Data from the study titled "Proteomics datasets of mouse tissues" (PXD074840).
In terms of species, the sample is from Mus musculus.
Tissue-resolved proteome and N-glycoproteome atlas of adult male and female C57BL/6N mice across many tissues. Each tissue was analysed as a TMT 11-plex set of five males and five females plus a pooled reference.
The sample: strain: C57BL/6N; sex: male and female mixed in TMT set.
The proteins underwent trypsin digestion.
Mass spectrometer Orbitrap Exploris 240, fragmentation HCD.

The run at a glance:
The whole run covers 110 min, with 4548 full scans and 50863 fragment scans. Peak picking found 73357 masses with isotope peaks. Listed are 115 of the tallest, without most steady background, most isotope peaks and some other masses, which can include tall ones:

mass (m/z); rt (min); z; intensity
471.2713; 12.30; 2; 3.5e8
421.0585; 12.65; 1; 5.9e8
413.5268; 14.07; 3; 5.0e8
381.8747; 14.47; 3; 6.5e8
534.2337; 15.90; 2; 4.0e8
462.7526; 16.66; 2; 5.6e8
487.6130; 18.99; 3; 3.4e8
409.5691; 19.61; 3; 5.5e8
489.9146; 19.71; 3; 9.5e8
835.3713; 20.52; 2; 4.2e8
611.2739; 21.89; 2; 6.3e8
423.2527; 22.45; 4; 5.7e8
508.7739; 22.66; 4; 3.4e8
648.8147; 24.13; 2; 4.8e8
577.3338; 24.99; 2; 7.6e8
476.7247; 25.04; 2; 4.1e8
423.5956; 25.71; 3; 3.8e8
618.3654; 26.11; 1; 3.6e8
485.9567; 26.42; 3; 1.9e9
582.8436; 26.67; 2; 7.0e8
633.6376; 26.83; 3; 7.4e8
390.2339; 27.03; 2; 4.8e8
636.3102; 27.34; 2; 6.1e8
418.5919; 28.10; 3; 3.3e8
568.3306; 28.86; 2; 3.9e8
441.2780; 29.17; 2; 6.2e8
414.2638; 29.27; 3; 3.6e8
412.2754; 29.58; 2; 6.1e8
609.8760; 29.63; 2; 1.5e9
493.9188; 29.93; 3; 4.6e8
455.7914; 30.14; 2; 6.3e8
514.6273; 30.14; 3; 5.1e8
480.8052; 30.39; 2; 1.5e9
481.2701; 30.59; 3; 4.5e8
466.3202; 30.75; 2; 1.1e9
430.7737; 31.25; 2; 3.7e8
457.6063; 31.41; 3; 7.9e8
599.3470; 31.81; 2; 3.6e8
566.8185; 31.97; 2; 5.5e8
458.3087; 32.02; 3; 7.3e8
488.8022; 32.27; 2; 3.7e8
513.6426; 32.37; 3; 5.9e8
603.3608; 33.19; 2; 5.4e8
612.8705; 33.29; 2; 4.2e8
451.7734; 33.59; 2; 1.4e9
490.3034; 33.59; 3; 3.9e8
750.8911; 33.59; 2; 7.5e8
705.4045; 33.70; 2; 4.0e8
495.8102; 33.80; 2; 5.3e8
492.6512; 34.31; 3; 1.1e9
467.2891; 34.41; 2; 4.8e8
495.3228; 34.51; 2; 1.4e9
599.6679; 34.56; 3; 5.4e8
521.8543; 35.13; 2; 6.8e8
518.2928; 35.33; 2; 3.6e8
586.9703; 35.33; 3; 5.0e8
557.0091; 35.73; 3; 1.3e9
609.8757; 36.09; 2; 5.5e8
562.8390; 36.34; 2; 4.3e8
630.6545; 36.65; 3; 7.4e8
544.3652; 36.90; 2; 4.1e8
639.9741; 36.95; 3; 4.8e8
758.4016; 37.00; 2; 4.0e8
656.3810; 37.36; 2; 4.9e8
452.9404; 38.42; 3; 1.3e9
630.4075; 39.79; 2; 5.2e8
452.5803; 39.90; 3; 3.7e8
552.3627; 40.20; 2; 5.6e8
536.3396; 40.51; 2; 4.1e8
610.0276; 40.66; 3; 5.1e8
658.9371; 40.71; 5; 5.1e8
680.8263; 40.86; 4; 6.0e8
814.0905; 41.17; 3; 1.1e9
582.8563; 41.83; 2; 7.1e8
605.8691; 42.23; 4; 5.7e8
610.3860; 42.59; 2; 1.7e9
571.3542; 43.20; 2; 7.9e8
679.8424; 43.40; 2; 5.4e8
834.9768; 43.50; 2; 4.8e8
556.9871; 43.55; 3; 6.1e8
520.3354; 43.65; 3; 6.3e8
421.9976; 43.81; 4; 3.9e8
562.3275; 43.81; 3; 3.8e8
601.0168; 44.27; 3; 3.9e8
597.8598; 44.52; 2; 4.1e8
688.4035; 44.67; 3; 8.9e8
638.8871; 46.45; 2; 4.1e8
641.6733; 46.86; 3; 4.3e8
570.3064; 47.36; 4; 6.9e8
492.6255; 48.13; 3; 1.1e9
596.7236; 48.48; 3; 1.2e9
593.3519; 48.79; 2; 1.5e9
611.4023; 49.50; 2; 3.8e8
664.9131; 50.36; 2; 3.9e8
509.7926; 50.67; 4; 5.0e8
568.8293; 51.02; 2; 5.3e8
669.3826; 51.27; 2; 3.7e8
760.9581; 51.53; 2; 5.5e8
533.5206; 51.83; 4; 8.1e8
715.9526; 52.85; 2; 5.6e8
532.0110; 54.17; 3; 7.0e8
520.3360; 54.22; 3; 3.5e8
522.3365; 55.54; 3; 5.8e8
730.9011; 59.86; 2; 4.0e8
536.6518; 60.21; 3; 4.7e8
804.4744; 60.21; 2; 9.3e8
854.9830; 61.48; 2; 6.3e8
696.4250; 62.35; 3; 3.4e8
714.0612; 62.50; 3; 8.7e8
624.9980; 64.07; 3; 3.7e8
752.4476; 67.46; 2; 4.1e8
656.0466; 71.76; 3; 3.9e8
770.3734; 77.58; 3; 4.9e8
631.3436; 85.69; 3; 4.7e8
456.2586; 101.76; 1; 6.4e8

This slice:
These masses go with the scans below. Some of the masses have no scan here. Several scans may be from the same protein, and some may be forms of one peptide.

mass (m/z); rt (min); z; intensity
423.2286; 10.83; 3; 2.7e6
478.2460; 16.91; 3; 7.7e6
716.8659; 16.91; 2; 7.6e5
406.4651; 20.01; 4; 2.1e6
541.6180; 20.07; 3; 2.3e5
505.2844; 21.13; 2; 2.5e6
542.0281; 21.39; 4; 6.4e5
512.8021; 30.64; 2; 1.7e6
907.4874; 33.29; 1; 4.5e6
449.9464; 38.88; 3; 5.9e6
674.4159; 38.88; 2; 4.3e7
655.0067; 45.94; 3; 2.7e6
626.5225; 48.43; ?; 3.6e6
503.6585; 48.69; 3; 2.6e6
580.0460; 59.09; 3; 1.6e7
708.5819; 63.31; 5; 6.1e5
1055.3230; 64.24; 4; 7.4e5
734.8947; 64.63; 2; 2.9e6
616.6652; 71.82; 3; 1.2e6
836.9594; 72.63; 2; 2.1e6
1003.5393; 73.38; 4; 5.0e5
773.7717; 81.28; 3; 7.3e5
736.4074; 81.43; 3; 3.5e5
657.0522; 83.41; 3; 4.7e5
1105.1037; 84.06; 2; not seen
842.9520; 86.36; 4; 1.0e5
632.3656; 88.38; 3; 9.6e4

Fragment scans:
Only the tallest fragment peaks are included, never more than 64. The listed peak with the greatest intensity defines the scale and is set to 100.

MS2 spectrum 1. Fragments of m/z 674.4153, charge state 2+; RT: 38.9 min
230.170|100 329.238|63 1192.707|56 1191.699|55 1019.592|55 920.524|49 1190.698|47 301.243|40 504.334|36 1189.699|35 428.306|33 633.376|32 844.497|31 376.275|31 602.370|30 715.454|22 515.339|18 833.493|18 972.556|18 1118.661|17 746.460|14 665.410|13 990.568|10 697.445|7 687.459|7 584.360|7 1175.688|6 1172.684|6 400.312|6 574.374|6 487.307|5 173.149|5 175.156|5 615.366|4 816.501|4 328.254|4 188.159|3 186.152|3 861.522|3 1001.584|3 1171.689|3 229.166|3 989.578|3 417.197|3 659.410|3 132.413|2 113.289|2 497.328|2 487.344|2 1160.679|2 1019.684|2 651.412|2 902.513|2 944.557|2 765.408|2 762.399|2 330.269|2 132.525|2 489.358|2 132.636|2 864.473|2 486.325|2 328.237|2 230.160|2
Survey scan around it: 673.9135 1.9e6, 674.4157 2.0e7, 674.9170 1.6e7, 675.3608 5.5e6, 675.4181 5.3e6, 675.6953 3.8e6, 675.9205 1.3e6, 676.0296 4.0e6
Annotated peaks: 376.275 = y1, 504.334 = y2, 633.376 = y3, 746.460 = y4, 833.493 = y5, 920.524 = y6, 1019.592 = y7, 329.238 = b1, 428.306 = b2, 515.339 = b3, 602.370 = b4, 715.454 = b5, 844.497 = b6, 972.556 = b7, 486.325 = y2-18, 487.307 = y2-17, 615.366 = y3-18, 902.513 = y6-18, 1001.584 = y7-18, 497.328 = b3-18, 584.360 = b4-18, 697.445 = b5-18, 301.243 = a1, 400.312 = a2, 487.344 = a3, 574.374 = a4, 687.459 = a5, 816.501 = a6, 944.557 = a7, 665.410 = precursor-18^2, 417.197 = internal SSIE, 230.170 = tag ion
ID: [TMT6plex]-VVSSIEQK[TMT6plex]
P(correct): 99%
From: 14-3-3 protein zeta/delta (Ywhaz, P63101)

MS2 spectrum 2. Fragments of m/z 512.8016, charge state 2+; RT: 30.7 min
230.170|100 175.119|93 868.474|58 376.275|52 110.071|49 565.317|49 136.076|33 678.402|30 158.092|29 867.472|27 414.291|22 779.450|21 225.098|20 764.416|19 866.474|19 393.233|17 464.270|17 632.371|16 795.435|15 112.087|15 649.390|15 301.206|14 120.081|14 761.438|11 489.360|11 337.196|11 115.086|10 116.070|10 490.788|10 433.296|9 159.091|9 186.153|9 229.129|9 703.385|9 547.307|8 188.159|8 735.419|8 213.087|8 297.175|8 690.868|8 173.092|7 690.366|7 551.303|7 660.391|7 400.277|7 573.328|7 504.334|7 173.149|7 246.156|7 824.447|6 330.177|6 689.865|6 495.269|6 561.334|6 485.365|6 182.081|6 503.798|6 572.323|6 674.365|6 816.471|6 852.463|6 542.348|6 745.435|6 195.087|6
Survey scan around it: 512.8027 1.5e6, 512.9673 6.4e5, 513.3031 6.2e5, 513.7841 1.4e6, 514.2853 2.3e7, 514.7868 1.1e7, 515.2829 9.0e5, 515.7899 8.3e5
Annotated peaks: 175.119 = y1, 246.156 = y2, 561.334 = y5, 632.371 = y6, 393.233 = b1, 464.270 = b2, 565.317 = b3, 678.402 = b4, 779.450 = b5, 158.092 = y1-17, 229.129 = y2-17, 330.177 = y3-17, 547.307 = b3-18, 660.391 = b4-18, 761.438 = b5-18, 503.798 = precursor-18^2, 112.087 = imm R-17, 136.076 = imm Y, 230.170 = tag ion
ID: [TMT6plex]-YATLTAR
P(correct): 99%
From: LIM and cysteine-rich domains protein 1 (Lmcd1, Q8VEE1)

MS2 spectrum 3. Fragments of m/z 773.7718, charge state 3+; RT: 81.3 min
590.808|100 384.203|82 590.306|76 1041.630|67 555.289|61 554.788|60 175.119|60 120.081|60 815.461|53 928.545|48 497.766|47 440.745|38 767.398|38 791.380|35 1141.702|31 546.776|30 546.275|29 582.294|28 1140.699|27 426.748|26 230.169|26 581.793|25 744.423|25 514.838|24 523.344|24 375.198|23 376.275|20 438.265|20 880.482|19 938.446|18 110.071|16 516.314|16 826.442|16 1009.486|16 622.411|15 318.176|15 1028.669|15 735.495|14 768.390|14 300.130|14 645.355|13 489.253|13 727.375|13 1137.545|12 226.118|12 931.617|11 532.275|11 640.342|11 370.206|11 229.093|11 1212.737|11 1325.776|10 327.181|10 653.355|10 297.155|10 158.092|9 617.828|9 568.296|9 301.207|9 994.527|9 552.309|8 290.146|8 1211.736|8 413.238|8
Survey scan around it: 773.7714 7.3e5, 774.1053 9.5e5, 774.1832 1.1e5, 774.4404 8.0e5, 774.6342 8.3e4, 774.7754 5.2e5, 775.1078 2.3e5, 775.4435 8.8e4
Annotated peaks: 175.119 = y1, 290.146 = y2, 516.314 = y4, 645.355 = y5, 744.423 = y6, 815.461 = y7, 928.545 = y8, 1041.630 = y9, 1140.699 = y10, 1211.736 = y11, 1325.776 = y12, 301.207 = b1, 438.265 = b2, 552.309 = b4, 653.355 = b5, 327.181 = b5^2, 767.398 = b6, 384.203 = b6^2, 880.482 = b7, 440.745 = b7^2, 994.527 = b8, 497.766 = b8^2, 554.788 = b9^2, 590.306 = b10^2, 158.092 = y1-17, 318.176 = b5-18^2, 375.198 = b6-18^2, 489.253 = b8-17^2, 546.275 = b9-17^2, 581.793 = b10-17^2, 229.093 = internal NN, 300.130 = internal NNA, 413.238 = internal LAVE, 110.071 = imm H, 230.169 = tag ion, 546.776 = b9-17^2 M+1, 555.289 = b9^2 M+1, 582.294 = b10-17^2 M+1, 590.808 = b10^2 M+1, 1141.702 = y10 M+1, 1212.737 = y11 M+1
ID: [TMT6plex]-AHGGTNINNAVLLAVELLDR
P(correct): 99%
From: Inter alpha-trypsin inhibitor, heavy chain 4 (Itih4, A6X935)

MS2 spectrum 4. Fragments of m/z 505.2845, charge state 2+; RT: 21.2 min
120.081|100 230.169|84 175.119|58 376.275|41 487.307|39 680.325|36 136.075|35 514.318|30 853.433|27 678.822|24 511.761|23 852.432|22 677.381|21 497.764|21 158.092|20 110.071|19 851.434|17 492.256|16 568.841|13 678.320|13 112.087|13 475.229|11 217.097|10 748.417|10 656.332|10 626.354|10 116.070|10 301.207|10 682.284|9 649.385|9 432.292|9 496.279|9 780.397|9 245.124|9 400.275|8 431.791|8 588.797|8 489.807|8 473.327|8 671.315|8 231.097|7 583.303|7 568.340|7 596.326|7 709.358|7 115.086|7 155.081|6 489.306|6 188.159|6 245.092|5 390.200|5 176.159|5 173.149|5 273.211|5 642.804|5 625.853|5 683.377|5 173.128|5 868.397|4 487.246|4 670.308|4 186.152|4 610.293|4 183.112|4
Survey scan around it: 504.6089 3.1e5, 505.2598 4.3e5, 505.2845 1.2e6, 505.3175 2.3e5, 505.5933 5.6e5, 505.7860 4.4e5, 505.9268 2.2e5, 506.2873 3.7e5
Annotated peaks: 175.119 = y1, 610.293 = y5, 709.358 = y6, 301.207 = b1, 400.275 = b2, 514.318 = b3, 677.381 = b4, 748.417 = b5, 158.092 = y1-17, 245.124 = y2-17, 273.211 = a1, 649.385 = a4, 496.279 = precursor-18^2, 112.087 = imm R-17, 136.075 = imm Y, 230.169 = tag ion
ID: [TMT6plex]-AVNYASR
P(correct): 99%
From: Inter alpha-trypsin inhibitor, heavy chain 4 (Itih4, A6X935)

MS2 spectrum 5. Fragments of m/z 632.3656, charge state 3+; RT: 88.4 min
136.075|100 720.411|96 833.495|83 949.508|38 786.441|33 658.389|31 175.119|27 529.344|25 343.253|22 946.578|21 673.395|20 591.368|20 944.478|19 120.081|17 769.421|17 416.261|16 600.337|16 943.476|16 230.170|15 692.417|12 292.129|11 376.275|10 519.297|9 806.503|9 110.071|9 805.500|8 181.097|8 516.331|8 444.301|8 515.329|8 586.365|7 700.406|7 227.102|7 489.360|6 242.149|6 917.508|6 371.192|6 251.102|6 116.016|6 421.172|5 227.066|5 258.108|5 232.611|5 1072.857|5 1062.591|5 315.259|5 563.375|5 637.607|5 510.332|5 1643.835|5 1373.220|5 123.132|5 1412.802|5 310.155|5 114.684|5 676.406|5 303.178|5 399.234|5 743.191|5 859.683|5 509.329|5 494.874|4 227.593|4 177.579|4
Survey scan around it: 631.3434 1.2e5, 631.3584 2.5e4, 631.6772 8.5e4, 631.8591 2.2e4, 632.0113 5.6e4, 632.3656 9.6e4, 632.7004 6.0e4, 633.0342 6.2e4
Annotated peaks: 175.119 = y1, 303.178 = y2, 416.261 = y3, 529.344 = y4, 658.389 = y5, 786.441 = y6, 949.508 = y7, 1062.591 = y8, 343.253 = b1, 444.301 = b2, 591.368 = b3, 720.411 = b4, 833.495 = b5, 946.578 = b6, 399.234 = y3-17, 769.421 = y6-17, 315.259 = a1, 563.375 = a3, 692.417 = a4, 805.500 = a5, 242.149 = internal LQ, 258.108 = internal QE, 292.129 = internal YQ, 371.192 = internal QEL, 421.172 = internal YQE, 120.081 = imm F, 136.075 = imm Y, 230.170 = tag ion, 806.503 = a5 M+1
ID: [TMT6plex]-ITFELIYQELLQR
P(correct): 99%
From: Inter alpha-trypsin inhibitor, heavy chain 4 (Itih4, A6X935)
Probably mixed in: [TMT6plex]-LPC[Carbamidomethyl]VEDYLSAILNR (3+, m/z 631.34): 515.329 = y4, 586.365 = y5, 600.337 = b3, 673.395 = y6, 943.476 = b6

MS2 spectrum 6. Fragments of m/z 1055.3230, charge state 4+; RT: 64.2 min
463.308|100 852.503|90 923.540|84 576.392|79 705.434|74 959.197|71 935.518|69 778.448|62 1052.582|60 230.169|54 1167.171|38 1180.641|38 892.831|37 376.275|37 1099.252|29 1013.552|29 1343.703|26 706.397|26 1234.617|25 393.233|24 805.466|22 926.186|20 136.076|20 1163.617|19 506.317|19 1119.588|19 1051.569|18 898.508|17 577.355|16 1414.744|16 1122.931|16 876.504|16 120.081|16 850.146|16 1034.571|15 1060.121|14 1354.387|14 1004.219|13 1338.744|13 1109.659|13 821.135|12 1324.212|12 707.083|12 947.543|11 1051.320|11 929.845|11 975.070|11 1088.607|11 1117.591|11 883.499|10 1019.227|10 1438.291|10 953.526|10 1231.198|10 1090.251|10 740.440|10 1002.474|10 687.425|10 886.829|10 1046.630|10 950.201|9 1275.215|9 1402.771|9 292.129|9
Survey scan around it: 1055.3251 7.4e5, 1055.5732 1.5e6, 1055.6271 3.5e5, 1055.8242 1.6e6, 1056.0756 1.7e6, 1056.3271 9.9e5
Annotated peaks: 376.275 = y1, 463.308 = y2, 576.392 = y3, 705.434 = y4, 852.503 = y5, 923.540 = y6, 1052.582 = y7, 1180.641 = y8, 1343.703 = y9, 1414.744 = y10, 393.233 = b1, 506.317 = b2, 577.355 = b3, 706.397 = b4, 805.466 = b5, 876.504 = b6, 947.543 = b7, 1119.588 = b9, 1234.617 = b10, 975.070 = b12^2, 1060.121 = b14^2, 707.083 = b14^3, 1109.659 = b15^2, 1167.171 = b16^2, 778.448 = b16^3, 1231.198 = b17^2, 821.135 = b17^3, 850.146 = b18^3, 1338.744 = b19^2, 892.831 = b19^3, 1402.771 = b20^2, 935.518 = b20^3, 1438.291 = b21^2, 959.197 = b21^3, 1013.552 = b22^3, 1099.252 = b24^3, 1122.931 = b25^3, 687.425 = y4-18, 1034.571 = y7-18, 1163.617 = y8-17, 292.129 = internal YQ, 120.081 = imm F, 136.076 = imm Y, 230.169 = tag ion
ID: [TMT6plex]-YLAEVAAGDDK[TMT6plex]K[TMT6plex]GIVDQSQQAYQEAFEISK[TMT6plex]
P(correct): 99%
From: 14-3-3 protein zeta/delta (Ywhaz, P63101)

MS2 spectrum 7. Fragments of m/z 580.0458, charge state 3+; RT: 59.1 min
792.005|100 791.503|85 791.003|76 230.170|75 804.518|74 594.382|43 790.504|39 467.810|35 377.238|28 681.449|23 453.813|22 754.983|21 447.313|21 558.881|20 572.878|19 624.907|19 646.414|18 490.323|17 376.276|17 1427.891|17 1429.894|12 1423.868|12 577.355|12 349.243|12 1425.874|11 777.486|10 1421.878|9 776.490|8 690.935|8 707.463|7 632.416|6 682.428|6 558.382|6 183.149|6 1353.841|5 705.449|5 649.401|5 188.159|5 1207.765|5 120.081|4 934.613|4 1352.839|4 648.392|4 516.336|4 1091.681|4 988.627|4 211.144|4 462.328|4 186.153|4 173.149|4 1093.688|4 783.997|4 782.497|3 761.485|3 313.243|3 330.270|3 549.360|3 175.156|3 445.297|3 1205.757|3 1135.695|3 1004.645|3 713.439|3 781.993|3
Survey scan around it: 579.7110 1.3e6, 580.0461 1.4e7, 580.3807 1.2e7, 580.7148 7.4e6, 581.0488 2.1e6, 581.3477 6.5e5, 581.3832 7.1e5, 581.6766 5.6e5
Annotated peaks: 376.276 = y1, 447.313 = y2, 594.382 = y3, 707.463 = y4, 804.518 = y5, 624.907 = y7^2, 681.449 = y8^2, 377.238 = b1, 490.323 = b2, 577.355 = b3, 934.613 = b4, 467.810 = b4^2, 516.336 = b5^2, 572.878 = b6^2, 646.414 = b7^2, 349.243 = a1, 462.328 = a2, 549.360 = a3, 558.382 = internal LSK[TMT6plex], 120.081 = imm F, 230.170 = tag ion
ID: [TMT6plex]-FLSK[TMT6plex]PIFAK[TMT6plex]
P(correct): 99%
From: Glutathione S-transferase Mu 2 (Gstm2, P15626)

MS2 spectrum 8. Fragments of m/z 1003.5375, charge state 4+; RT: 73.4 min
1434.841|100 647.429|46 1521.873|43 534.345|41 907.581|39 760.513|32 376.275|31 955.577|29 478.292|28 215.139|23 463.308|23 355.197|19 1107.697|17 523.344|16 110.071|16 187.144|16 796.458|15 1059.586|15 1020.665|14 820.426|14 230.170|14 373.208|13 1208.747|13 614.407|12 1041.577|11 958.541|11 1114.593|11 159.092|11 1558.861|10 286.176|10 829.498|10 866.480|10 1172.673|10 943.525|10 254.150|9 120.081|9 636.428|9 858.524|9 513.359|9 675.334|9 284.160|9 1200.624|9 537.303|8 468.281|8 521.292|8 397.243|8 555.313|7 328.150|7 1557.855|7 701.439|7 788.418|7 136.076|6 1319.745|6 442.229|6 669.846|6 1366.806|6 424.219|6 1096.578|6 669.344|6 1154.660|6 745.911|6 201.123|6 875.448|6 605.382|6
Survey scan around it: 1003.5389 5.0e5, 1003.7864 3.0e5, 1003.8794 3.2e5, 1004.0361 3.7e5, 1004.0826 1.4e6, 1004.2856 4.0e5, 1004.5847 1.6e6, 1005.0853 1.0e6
Annotated peaks: 376.275 = y1, 605.382 = y3, 858.524 = y6, 955.577 = y7, 478.292 = y7^2, 820.426 = b5, 866.480 = b12^2, 1096.578 = b16^2, 120.081 = imm F, 136.076 = imm Y, 159.092 = imm W, 230.170 = tag ion
ID: [TMT6plex]-MIMTNPIATGK[TMT6plex]DPTFDTITYEWAPPGVTQK[TMT6plex]
P(correct): 60%
From: LIM and cysteine-rich domains protein 1 (Lmcd1, Q8VEE1), if the peptide is right
Probably mixed in: [TMT6plex]-AVLTSQETLFGGSDC[Carbamidomethyl]TGNFC[Carbamidomethyl]LFK[TMT6plex] (3+, m/z 1004.17): 513.359 = b3, 523.344 = y2, 614.407 = b4, 636.428 = y3, 701.439 = b5, 796.458 = y4, 829.498 = b6, 943.525 = y5, 958.541 = b7, 1059.586 = b8, 1114.593 = y7, 1172.673 = b9, 1319.745 = b10

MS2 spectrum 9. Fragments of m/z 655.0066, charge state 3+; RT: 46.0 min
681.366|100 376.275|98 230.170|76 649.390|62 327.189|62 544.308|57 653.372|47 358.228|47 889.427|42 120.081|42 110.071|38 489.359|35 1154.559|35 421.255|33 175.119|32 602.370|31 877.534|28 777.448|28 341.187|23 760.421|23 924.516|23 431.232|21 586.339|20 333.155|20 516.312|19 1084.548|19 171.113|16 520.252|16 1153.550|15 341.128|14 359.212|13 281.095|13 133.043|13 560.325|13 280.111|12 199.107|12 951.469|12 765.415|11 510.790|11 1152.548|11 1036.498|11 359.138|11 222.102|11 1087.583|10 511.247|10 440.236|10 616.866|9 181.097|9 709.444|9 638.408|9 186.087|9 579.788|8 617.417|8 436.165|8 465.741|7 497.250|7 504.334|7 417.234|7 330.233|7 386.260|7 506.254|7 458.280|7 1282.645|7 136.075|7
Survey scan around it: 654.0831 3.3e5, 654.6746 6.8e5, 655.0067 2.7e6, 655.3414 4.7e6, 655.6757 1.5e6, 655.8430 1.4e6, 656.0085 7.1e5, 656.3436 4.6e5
Annotated peaks: 376.275 = y1, 489.359 = y2, 649.390 = y3, 777.448 = y4, 924.516 = y5, 1084.548 = y6, 1282.645 = y8, 358.228 = b1, 544.308 = b2, 681.366 = b3, 341.187 = b3^2, 440.236 = b5^2, 520.252 = b6^2, 431.232 = b5-18^2, 511.247 = b6-18^2, 330.233 = a1, 516.312 = a2, 653.372 = a3, 171.113 = internal PT-28, 181.097 = internal PT-18, 199.107 = internal PT, 341.128 = internal PTC[Carbamidomethyl]-18, 359.138 = internal PTC[Carbamidomethyl], 436.165 = internal C[Carbamidomethyl]FQ, 110.071 = imm H, 120.081 = imm F, 133.043 = imm C(cam), 230.170 = tag ion
ID: [TMT6plex]-QWHPTC[Carbamidomethyl]FQC[Carbamidomethyl]IK[TMT6plex]
P(correct): 99%
From: LIM and cysteine-rich domains protein 1 (Lmcd1, Q8VEE1)

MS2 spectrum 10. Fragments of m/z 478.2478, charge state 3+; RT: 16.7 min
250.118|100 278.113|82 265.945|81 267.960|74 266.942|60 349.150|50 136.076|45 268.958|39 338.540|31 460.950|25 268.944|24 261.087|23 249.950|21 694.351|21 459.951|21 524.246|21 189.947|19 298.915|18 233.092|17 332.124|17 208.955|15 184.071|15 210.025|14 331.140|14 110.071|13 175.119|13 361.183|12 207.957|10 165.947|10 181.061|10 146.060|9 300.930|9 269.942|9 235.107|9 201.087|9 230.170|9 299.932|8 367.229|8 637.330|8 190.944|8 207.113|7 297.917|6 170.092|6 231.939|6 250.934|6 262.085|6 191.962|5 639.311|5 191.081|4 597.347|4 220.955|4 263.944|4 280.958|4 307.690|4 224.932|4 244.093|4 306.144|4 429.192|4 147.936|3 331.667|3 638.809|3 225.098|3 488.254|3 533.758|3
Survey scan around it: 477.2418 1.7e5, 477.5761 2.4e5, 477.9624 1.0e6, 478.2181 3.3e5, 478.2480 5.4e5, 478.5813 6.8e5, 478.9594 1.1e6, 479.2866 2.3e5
Annotated peaks: 175.119 = y1, 307.690 = y5^2, 533.758 = y8^2, 367.229 = b1, 597.347 = y5-17, 110.071 = imm H, 136.076 = imm Y, 230.170 = tag ion
ID: [TMT6plex]-HYC[Carbamidomethyl]ESVRPR
P(correct): 90%
From: LIM and cysteine-rich domains protein 1 (Lmcd1, Q8VEE1)

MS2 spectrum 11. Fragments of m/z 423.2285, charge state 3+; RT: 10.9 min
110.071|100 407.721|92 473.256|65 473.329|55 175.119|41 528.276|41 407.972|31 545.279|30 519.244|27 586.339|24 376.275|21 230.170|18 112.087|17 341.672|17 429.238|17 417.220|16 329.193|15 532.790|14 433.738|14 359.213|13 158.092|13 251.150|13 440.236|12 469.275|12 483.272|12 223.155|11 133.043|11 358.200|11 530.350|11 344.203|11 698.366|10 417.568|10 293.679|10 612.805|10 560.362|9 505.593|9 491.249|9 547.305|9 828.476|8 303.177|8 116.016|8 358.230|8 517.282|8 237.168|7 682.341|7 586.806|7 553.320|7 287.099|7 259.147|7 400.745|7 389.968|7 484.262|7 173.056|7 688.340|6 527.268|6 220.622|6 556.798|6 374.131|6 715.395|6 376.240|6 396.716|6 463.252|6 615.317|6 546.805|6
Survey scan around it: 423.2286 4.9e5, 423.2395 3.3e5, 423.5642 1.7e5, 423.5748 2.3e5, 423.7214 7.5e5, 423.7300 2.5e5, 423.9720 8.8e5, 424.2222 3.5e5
Annotated peaks: 175.119 = y1, 417.220 = y3, 545.279 = y4, 682.341 = y5, 341.672 = y5^2, 358.230 = b1, 473.256 = b2, 586.339 = b3, 158.092 = y1-17, 527.268 = y4-18, 110.071 = imm H, 112.087 = imm R-17, 230.170 = tag ion
ID: [TMT6plex]-QDLHQQNR
P(correct): 99%
From: Epithelial membrane protein 2 (Emp2, O88662)

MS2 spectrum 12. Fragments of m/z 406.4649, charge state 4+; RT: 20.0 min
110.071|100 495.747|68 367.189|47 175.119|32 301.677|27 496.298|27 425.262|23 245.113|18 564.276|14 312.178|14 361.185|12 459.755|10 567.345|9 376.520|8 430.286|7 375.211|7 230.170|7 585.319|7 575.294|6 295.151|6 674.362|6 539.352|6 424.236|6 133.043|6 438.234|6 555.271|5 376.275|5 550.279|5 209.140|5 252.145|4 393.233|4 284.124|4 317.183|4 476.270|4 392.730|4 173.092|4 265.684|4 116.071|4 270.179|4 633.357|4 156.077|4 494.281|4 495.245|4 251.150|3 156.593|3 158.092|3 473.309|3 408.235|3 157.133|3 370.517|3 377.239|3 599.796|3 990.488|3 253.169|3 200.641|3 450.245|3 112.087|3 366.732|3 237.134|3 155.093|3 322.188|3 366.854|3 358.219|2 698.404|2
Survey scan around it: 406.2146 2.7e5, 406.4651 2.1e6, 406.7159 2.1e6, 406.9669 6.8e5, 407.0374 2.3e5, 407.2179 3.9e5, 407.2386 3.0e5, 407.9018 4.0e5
Annotated peaks: 175.119 = y1, 312.178 = y2, 156.593 = y2^2, 425.262 = y3, 496.298 = y4, 633.357 = y5, 317.183 = y5^2, 301.677 = b3^2, 358.219 = b4^2, 438.234 = b5^2, 990.488 = b6, 495.747 = b6^2, 564.276 = b7^2, 376.520 = b7^3, 599.796 = b8^2, 158.092 = y1-17, 295.151 = y2-17, 408.235 = y3-17, 585.319 = b3-17, 698.404 = b4-17, 555.271 = b7-18^2, 251.150 = internal LH, 322.188 = internal HAL, 110.071 = imm H, 112.087 = imm R-17, 133.043 = imm C(cam), 230.170 = tag ion
ID: [TMT6plex]-RTDLC[Carbamidomethyl]DHALHR
P(correct): 99%
From: Protein canopy homolog 2 (Cnpy2, Q9QXT0)

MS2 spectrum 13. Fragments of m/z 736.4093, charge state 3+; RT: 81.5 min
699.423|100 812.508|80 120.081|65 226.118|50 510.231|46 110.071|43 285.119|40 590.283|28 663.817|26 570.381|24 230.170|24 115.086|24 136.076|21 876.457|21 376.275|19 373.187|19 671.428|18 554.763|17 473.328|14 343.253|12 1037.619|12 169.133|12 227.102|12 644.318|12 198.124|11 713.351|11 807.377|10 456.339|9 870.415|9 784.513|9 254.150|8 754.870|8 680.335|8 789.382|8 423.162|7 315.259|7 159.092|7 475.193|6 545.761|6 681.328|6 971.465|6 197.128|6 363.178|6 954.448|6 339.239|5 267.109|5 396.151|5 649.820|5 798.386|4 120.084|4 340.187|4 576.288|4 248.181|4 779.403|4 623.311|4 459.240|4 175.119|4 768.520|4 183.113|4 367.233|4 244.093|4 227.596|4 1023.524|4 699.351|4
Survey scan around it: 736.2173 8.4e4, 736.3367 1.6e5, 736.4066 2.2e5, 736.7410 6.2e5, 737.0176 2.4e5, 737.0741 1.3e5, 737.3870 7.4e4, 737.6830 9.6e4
Annotated peaks: 285.119 = y2, 510.231 = y4, 623.311 = y5, 680.335 = y6, 779.403 = y7, 876.457 = y8, 1023.524 = y9, 343.253 = b1, 456.339 = b2, 570.381 = b3, 699.423 = b4, 812.508 = b5, 1037.619 = b7, 267.109 = y2-18, 396.151 = y3-17, 315.259 = a1, 671.428 = a4, 784.513 = a5, 169.133 = internal PV-28, 197.128 = internal PV, 198.124 = internal PQ-28, 226.118 = internal PQ, 244.093 = internal NE, 254.150 = internal PVG, 340.187 = internal ELP, 363.178 = internal PQH, 367.233 = internal PVGL, 373.187 = internal PQF, 110.071 = imm H, 120.081 = imm F, 230.170 = tag ion
ID: [TMT6plex]-IINELPQFFPVGLPQHE
P(correct): 99%
From: Replication protein A 14 kDa subunit (Rpa3, Q9CQ71)

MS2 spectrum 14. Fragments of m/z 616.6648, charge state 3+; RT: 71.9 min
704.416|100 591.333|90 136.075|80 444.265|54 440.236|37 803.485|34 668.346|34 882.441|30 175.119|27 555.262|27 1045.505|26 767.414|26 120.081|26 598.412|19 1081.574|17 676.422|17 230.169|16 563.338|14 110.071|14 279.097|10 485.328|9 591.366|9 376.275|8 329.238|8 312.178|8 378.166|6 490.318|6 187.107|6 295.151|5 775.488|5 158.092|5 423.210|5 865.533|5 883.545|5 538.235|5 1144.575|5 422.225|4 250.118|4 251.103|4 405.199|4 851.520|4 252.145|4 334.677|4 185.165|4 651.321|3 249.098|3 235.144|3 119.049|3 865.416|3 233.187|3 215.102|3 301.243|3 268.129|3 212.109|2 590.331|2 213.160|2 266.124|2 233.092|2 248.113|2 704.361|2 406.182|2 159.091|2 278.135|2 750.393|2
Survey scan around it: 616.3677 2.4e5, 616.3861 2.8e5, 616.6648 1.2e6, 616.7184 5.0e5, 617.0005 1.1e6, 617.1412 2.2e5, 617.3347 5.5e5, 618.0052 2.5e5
Annotated peaks: 175.119 = y1, 312.178 = y2, 440.236 = y3, 555.262 = y4, 278.135 = y4^2, 668.346 = y5, 334.677 = y5^2, 767.414 = y6, 882.441 = y7, 1045.505 = y8, 1144.575 = y9, 329.238 = b1, 444.265 = b2, 591.333 = b3, 704.416 = b4, 803.485 = b5, 1081.574 = b7, 158.092 = y1-17, 295.151 = y2-17, 422.225 = y3-18, 423.210 = y3-17, 212.109 = y3-17^2, 538.235 = y4-17, 651.321 = y5-17, 750.393 = y6-17, 865.416 = y7-17, 301.243 = a1, 563.338 = a3, 676.422 = a4, 775.488 = a5, 185.165 = internal LV-28, 187.107 = internal DV-28, 213.160 = internal LV, 215.102 = internal DV, 251.103 = internal YD-28, 266.124 = internal QH, 279.097 = internal YD, 378.166 = internal VYD, 110.071 = imm H, 120.081 = imm F, 136.075 = imm Y, 230.169 = tag ion
ID: [TMT6plex]-VDFLVYDVLDQHR
P(correct): 99%
From: Glutathione S-transferase Mu 2 (Gstm2, P15626)

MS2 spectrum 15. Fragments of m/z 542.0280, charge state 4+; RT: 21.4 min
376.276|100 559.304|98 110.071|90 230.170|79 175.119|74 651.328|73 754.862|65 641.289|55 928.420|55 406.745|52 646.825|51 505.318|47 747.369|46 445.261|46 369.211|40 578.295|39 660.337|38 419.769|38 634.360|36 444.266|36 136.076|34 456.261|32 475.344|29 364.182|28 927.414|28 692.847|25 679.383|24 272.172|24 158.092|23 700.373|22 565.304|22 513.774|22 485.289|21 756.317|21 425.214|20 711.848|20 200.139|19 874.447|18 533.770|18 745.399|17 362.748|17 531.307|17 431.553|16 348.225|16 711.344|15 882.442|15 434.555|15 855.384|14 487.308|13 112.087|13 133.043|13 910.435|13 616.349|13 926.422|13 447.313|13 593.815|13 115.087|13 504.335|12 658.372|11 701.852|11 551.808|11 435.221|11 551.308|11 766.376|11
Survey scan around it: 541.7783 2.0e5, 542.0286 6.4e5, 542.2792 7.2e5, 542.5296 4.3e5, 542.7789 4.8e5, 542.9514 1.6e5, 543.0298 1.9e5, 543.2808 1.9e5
Annotated peaks: 376.276 = y1, 505.318 = y2, 634.360 = y3, 362.748 = b2^2, 419.769 = b3^2, 485.289 = b4^2, 565.304 = b5^2, 593.815 = b6^2, 651.328 = b7^2, 434.555 = b7^3, 701.852 = b8^2, 766.376 = b9^2, 487.308 = y2-18, 616.349 = y3-18, 745.399 = y4-18, 692.847 = b8-18^2, 110.071 = imm H, 133.043 = imm C(cam), 230.170 = tag ion
ID: [TMT6plex]-K[TMT6plex]HNMC[Carbamidomethyl]GDTEEEK[TMT6plex]
P(correct): 99%
From: Glutathione S-transferase Mu 5 (Gstm5, P48774)

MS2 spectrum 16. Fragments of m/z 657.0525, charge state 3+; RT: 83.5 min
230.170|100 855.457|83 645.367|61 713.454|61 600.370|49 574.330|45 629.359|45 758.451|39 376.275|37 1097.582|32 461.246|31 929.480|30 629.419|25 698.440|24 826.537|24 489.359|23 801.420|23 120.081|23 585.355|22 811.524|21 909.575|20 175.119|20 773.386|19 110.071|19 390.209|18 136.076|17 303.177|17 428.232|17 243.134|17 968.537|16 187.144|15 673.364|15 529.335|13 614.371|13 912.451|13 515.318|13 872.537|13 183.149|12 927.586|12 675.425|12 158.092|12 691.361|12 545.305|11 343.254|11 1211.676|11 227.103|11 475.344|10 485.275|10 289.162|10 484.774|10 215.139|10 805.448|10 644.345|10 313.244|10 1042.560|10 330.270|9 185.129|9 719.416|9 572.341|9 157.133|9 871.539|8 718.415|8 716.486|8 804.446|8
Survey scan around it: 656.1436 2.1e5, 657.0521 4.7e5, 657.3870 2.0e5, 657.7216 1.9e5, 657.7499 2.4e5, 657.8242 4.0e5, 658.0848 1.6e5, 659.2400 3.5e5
Annotated peaks: 175.119 = y1, 303.177 = y2, 545.305 = y4, 673.364 = y5, 801.420 = y6, 929.480 = y7, 1042.560 = y8, 343.254 = b1, 529.335 = b2, 600.370 = b3, 713.454 = b4, 826.537 = b5, 927.586 = b6, 158.092 = y1-17, 912.451 = y7-17, 909.575 = b6-18, 230.170 = tag ion
ID: [TMT6plex]-LWALLTIQQQLEQR
P(correct): 99%
From: Inter alpha-trypsin inhibitor, heavy chain 4 (Itih4, A6X935)
Probably mixed in: [TMT6plex]-WVGGPEIELIAIATGGR (3+, m/z 656.71): 289.162 = y3, 390.209 = y4, 461.246 = y5, 515.318 = b2, 572.341 = b3, 574.330 = y6, 629.359 = b4, 645.367 = y7, 758.451 = y8, 855.457 = b6, 871.539 = y9, 968.537 = b7, 1097.582 = b8

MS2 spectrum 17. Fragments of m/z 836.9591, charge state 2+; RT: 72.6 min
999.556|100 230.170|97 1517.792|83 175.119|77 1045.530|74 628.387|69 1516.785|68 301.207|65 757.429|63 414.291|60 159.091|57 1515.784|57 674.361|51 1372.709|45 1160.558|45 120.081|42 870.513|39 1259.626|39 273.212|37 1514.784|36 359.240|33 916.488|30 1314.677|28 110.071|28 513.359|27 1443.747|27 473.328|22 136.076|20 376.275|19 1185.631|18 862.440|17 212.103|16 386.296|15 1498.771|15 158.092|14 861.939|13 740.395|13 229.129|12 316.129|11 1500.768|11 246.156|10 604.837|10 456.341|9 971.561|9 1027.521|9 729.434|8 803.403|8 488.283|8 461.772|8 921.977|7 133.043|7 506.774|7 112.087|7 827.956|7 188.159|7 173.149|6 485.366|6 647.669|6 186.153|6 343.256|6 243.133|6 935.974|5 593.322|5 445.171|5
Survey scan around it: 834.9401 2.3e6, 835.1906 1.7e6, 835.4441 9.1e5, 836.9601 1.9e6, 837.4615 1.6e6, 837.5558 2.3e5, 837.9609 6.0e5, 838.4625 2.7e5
Annotated peaks: 175.119 = y1, 246.156 = y2, 359.240 = y3, 488.283 = y4, 674.361 = y5, 803.403 = y6, 916.488 = y7, 1045.530 = y8, 1160.558 = y9, 1259.626 = y10, 1372.709 = y11, 301.207 = b1, 414.291 = b2, 513.359 = b3, 628.387 = b4, 757.429 = b5, 870.513 = b6, 999.556 = b7, 1185.631 = b8, 1314.677 = b9, 158.092 = y1-17, 229.129 = y2-17, 1027.521 = y8-18, 273.212 = a1, 386.296 = a2, 485.366 = a3, 729.434 = a5, 971.561 = a7, 827.956 = precursor-18^2, 243.133 = internal EL, 316.129 = internal EW, 445.171 = internal EWE, 112.087 = imm R-17, 159.091 = imm W, 230.170 = tag ion
ID: [TMT6plex]-ALVDELEWEIAR
P(correct): 99%
From: Protein canopy homolog 2 (Cnpy2, Q9QXT0)

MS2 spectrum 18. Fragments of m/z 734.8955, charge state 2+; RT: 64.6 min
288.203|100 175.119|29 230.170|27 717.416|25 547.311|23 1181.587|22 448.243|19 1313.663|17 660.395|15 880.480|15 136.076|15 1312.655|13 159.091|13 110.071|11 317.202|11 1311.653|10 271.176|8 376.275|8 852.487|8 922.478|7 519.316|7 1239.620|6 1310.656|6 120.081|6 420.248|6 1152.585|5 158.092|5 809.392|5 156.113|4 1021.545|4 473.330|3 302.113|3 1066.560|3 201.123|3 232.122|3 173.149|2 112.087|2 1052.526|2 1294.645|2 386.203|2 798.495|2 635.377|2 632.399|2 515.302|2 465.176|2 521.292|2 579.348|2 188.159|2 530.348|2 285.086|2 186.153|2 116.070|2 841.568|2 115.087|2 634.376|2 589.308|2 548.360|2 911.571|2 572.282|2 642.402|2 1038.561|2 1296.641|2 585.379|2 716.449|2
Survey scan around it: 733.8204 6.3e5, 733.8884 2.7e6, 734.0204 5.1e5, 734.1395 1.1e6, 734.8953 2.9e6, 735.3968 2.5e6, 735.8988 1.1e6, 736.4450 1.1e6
Annotated peaks: 175.119 = y1, 288.203 = y2, 589.308 = y4, 809.392 = y6, 922.478 = y7, 1021.545 = y8, 1152.585 = y9, 317.202 = b1, 448.243 = b2, 547.311 = b3, 660.395 = b4, 717.416 = b5, 880.480 = b6, 1066.560 = b7, 1181.587 = b8, 158.092 = y1-17, 271.176 = y2-17, 386.203 = y3-17, 572.282 = y4-17, 420.248 = a2, 519.316 = a3, 632.399 = a4, 852.487 = a6, 1038.561 = a7, 302.113 = internal WD, 465.176 = internal YWD, 112.087 = imm R-17, 136.076 = imm Y, 159.091 = imm W, 230.170 = tag ion
ID: [TMT6plex]-SMVLGYWDIR
P(correct): 99%
From: Glutathione S-transferase Mu 5 (Gstm5, P48774)

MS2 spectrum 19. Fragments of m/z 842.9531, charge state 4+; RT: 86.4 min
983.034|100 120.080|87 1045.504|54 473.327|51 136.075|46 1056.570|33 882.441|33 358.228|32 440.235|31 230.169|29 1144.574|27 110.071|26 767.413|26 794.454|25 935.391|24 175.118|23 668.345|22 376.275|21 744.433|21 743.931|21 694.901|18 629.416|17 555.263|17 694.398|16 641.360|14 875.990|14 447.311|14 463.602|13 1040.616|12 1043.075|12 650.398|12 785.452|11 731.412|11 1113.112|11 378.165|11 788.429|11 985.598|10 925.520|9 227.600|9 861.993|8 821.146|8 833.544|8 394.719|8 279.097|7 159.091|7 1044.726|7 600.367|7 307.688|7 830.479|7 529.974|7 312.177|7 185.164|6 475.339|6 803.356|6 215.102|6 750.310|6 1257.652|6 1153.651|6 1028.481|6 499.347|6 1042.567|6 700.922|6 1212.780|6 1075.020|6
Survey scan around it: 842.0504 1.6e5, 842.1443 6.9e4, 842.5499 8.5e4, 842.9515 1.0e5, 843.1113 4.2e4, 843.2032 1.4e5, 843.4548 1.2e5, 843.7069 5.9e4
Compared with scan 14, the neutral mass is about 1520.81 Da heavier. Recurring here: scan 14's y2, y3, y4, y5, y6, y7, y8 and y9.
Annotated peaks: 175.118 = y1, 312.177 = y2, 440.235 = y3, 555.263 = y4, 668.345 = y5, 767.413 = y6, 882.441 = y7, 1045.504 = y8, 1144.574 = y9, 1257.652 = y10, 358.228 = b1, 641.360 = b3, 788.429 = b4, 694.398 = b8^2, 743.931 = b9^2, 794.454 = b10^2, 875.990 = b11^2, 925.520 = b12^2, 983.034 = b13^2, 1056.570 = b14^2, 1113.112 = b15^2, 1028.481 = y8-17, 785.452 = b10-18^2, 215.102 = internal VD, 279.097 = internal YD, 378.165 = internal YVD, 600.367 = internal AGNK[TMT6plex], 110.071 = imm H, 120.080 = imm F, 136.075 = imm Y, 159.091 = imm W, 230.169 = tag ion, 694.901 = b8^2 M+1, 744.433 = b9^2 M+1
ID: [TMT6plex]-QPWFAGNK[TMT6plex]VTYVDFLVYDVLDQHR
P(correct): 99%
From: Glutathione S-transferase Mu 2 (Gstm2, P15626)

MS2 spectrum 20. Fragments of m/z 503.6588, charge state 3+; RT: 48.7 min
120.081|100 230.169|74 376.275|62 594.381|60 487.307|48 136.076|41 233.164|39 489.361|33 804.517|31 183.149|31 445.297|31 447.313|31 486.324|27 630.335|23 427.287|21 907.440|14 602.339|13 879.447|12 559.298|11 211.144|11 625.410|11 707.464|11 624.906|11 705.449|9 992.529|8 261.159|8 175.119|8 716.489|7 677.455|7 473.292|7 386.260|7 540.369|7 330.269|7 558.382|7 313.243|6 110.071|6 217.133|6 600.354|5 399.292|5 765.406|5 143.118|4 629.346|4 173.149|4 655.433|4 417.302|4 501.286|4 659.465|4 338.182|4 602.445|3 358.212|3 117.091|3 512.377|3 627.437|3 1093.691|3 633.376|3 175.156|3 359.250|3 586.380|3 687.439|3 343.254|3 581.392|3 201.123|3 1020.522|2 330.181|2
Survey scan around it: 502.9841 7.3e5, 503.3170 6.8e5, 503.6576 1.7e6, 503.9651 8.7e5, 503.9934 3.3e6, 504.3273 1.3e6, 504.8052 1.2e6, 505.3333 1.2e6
Relative to scan 7, this peptide measures about 229.16 Da lighter. Shared peaks include scan 7's y1, y2, y3, y4, y5 and y7^2. Shifted by that mass: scan 7's b2 to 261.159, b4 to 705.449.
Annotated peaks: 376.275 = y1, 447.313 = y2, 594.381 = y3, 707.464 = y4, 804.517 = y5, 581.392 = y6^2, 624.906 = y7^2, 261.159 = b2, 705.449 = b4, 359.250 = y1-17, 330.181 = b3-18, 687.439 = b4-18, 233.164 = a2, 677.455 = a4, 358.212 = internal PIF, 540.369 = internal LSK[TMT6plex]-18, 558.382 = internal LSK[TMT6plex], 655.433 = internal LSK[TMT6plex]P, 120.081 = imm F, 230.169 = tag ion, 625.410 = y7^2 M+1
ID: FLSK[TMT6plex]PIFAK[TMT6plex]
P(correct): 99%
From: Glutathione S-transferase Mu 2 (Gstm2, P15626)

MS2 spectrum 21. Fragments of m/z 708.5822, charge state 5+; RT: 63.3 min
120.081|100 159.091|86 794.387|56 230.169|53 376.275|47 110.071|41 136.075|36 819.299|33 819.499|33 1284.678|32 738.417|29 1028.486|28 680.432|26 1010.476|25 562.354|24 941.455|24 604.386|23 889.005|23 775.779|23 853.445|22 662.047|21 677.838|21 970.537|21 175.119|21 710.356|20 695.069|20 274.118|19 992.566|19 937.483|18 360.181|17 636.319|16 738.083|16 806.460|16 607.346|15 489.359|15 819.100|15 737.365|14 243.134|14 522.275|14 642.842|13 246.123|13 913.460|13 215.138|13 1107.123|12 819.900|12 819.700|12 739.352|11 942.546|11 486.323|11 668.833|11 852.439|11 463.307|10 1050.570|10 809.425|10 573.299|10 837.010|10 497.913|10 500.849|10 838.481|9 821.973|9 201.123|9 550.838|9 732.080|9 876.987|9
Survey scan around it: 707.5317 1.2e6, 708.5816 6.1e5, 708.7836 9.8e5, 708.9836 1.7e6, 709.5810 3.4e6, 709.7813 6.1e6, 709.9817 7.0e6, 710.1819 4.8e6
Annotated peaks: 175.119 = y1, 573.299 = y5, 710.356 = y6, 809.425 = y7, 937.483 = y8, 1050.570 = y9, 1284.678 = y11, 642.842 = y11^2, 992.566 = y15^2, 662.047 = y15^3, 695.069 = y16^3, 738.083 = y17^3, 775.779 = y18^3, 522.275 = b2, 636.319 = b3, 737.365 = b4, 794.387 = b5, 941.455 = b6, 1028.486 = b7, 876.987 = y13-17^2, 1010.476 = b7-18, 913.460 = a6, 201.123 = internal VT, 215.138 = internal TI, 243.134 = internal LE, 246.123 = internal SW-28, 274.118 = internal SW, 486.323 = internal QK[TMT6plex], 110.071 = imm H, 120.081 = imm F, 136.075 = imm Y, 159.091 = imm W, 230.169 = tag ion, 738.417 = y17^3 M+1
ID: [TMT6plex]-YENTGFSWLEVTIQK[TMT6plex]PHLQVHATPER
P(correct): 99%
From: Inter alpha-trypsin inhibitor, heavy chain 4 (Itih4, A6X935)

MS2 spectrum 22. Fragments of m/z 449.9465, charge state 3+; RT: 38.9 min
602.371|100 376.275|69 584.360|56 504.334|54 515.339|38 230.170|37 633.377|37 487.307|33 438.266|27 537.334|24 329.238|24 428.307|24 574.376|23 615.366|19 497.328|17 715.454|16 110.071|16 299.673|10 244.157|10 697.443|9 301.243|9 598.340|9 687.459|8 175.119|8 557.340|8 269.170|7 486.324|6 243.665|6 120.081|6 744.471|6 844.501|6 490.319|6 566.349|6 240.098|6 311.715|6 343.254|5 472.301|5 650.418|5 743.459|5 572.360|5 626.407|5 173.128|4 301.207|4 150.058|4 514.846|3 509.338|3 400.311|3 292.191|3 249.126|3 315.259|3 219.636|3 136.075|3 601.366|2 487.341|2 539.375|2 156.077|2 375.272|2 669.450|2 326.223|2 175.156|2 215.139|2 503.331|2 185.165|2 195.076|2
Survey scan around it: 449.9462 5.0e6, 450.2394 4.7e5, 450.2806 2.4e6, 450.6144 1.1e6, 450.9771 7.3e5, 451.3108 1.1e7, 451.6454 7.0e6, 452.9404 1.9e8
Same neutral mass as scan 1, at another charge and at about the same time. Recurring here: scan 1's b2, b3, b4, b5, b6, y1, y2 and y3.
Annotated peaks: 376.275 = y1, 504.334 = y2, 633.377 = y3, 329.238 = b1, 428.307 = b2, 515.339 = b3, 602.371 = b4, 715.454 = b5, 844.501 = b6, 486.324 = y2-18, 487.307 = y2-17, 244.157 = y2-17^2, 615.366 = y3-18, 497.328 = b3-18, 584.360 = b4-18, 697.443 = b5-18, 301.243 = a1, 400.311 = a2, 487.341 = a3, 574.376 = a4, 687.459 = a5, 230.170 = tag ion
ID: [TMT6plex]-VVSSIEQK[TMT6plex]
P(correct): 99%
From: 14-3-3 protein zeta/delta (Ywhaz, P63101)

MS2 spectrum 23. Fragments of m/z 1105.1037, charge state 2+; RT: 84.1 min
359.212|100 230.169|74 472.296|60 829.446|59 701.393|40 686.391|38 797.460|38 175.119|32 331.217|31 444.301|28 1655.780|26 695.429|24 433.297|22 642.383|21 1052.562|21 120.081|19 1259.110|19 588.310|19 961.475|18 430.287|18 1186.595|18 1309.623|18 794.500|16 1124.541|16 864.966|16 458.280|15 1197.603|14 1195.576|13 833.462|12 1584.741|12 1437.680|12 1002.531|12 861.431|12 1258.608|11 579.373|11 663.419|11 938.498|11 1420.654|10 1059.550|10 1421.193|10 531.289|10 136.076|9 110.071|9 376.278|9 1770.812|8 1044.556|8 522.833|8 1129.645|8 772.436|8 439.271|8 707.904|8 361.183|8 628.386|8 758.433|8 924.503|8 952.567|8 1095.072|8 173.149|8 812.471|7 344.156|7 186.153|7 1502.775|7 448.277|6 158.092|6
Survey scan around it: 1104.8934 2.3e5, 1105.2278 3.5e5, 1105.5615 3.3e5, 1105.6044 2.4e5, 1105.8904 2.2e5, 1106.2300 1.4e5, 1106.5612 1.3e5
Annotated peaks: 376.278 = y1, 433.297 = y2, 1052.562 = y7, 458.280 = b2, 686.391 = b4, 833.462 = b5, 1044.556 = b7, 430.287 = a2, 120.081 = imm F, 136.076 = imm Y, 230.169 = tag ion
ID: [TMT6plex]-LDLDFPNLPYLMDGK[TMT6plex]
P(correct): 99%
From: Glutathione S-transferase Mu 5 (Gstm5, P48774)

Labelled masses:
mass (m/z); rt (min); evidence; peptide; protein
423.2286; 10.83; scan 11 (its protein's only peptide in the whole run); [TMT6plex]-QDLHQQNR; Emp2 (rests on one peptide)
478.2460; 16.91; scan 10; [TMT6plex]-HYC[Carbamidomethyl]ESVRPR; Lmcd1
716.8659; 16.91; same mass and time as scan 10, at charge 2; [TMT6plex]-HYC[Carbamidomethyl]ESVRPR; Lmcd1
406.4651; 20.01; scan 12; [TMT6plex]-RTDLC[Carbamidomethyl]DHALHR; Cnpy2
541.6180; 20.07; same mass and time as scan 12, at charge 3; [TMT6plex]-RTDLC[Carbamidomethyl]DHALHR; Cnpy2
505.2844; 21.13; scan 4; [TMT6plex]-AVNYASR; Itih4
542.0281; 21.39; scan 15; [TMT6plex]-K[TMT6plex]HNMC[Carbamidomethyl]GDTEEEK[TMT6plex]; Gstm5
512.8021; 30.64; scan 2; [TMT6plex]-YATLTAR; Lmcd1
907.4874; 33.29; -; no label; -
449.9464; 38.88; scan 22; [TMT6plex]-VVSSIEQK[TMT6plex]; Ywhaz
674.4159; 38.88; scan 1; [TMT6plex]-VVSSIEQK[TMT6plex]; Ywhaz
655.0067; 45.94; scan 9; [TMT6plex]-QWHPTC[Carbamidomethyl]FQC[Carbamidomethyl]IK[TMT6plex]; Lmcd1
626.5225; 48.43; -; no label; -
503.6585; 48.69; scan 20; FLSK[TMT6plex]PIFAK[TMT6plex]; Gstm2
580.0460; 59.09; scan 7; [TMT6plex]-FLSK[TMT6plex]PIFAK[TMT6plex]; Gstm2
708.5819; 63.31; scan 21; [TMT6plex]-YENTGFSWLEVTIQK[TMT6plex]PHLQVHATPER; Itih4
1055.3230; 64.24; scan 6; [TMT6plex]-YLAEVAAGDDK[TMT6plex]K[TMT6plex]GIVDQSQQAYQEAFEISK[TMT6plex]; Ywhaz
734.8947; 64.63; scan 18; [TMT6plex]-SMVLGYWDIR; Gstm5
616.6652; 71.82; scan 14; [TMT6plex]-VDFLVYDVLDQHR; Gstm2
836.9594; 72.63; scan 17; [TMT6plex]-ALVDELEWEIAR; Cnpy2
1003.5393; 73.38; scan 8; [TMT6plex]-MIMTNPIATGK[TMT6plex]DPTFDTITYEWAPPGVTQK[TMT6plex] (uncertain); Lmcd1, if the peptide is right
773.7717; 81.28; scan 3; [TMT6plex]-AHGGTNINNAVLLAVELLDR; Itih4
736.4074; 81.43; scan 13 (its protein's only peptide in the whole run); [TMT6plex]-IINELPQFFPVGLPQHE; Rpa3 (rests on one peptide)
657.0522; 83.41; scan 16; [TMT6plex]-LWALLTIQQQLEQR; Itih4
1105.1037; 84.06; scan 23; [TMT6plex]-LDLDFPNLPYLMDGK[TMT6plex]; Gstm5
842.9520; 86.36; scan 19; [TMT6plex]-QPWFAGNK[TMT6plex]VTYVDFLVYDVLDQHR; Gstm2
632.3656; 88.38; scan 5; [TMT6plex]-ITFELIYQELLQR; Itih4

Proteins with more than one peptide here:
- Scans 1, 6 and 22: 2 peptides of 14-3-3 protein zeta/delta (Ywhaz, P63101). These scans cover residues 61-68 and 128-157 of its 245 residues.
- Scans 2, 9 and 10: 3 peptides of LIM and cysteine-rich domains protein 1 (Lmcd1, Q8VEE1). These scans cover residues 78-84, 267-277 and 299-307 of its 365 residues. Scan 8 may belong here too.
- Scans 3, 4, 5, 16 and 21: 5 peptides of Inter alpha-trypsin inhibitor, heavy chain 4 (Itih4, A6X935). These scans cover residues 140-152, 337-343, 346-365, 547-560 and 787-812 of its 942 residues.
- Scans 7, 14, 19 and 20: 3 peptides of Glutathione S-transferase Mu 2 (Gstm2, P15626). These scans cover residues 145-168 and 203-211 of its 218 residues.
- Scans 12 and 17: 2 peptides of Protein canopy homolog 2 (Cnpy2, Q9QXT0). These scans cover residues 33-44 and 167-177 of its 182 residues.
- Scans 15, 18 and 23: 3 peptides of Glutathione S-transferase Mu 5 (Gstm5, P48774). These scans cover residues 5-14, 56-70 and 86-97 of its 224 residues.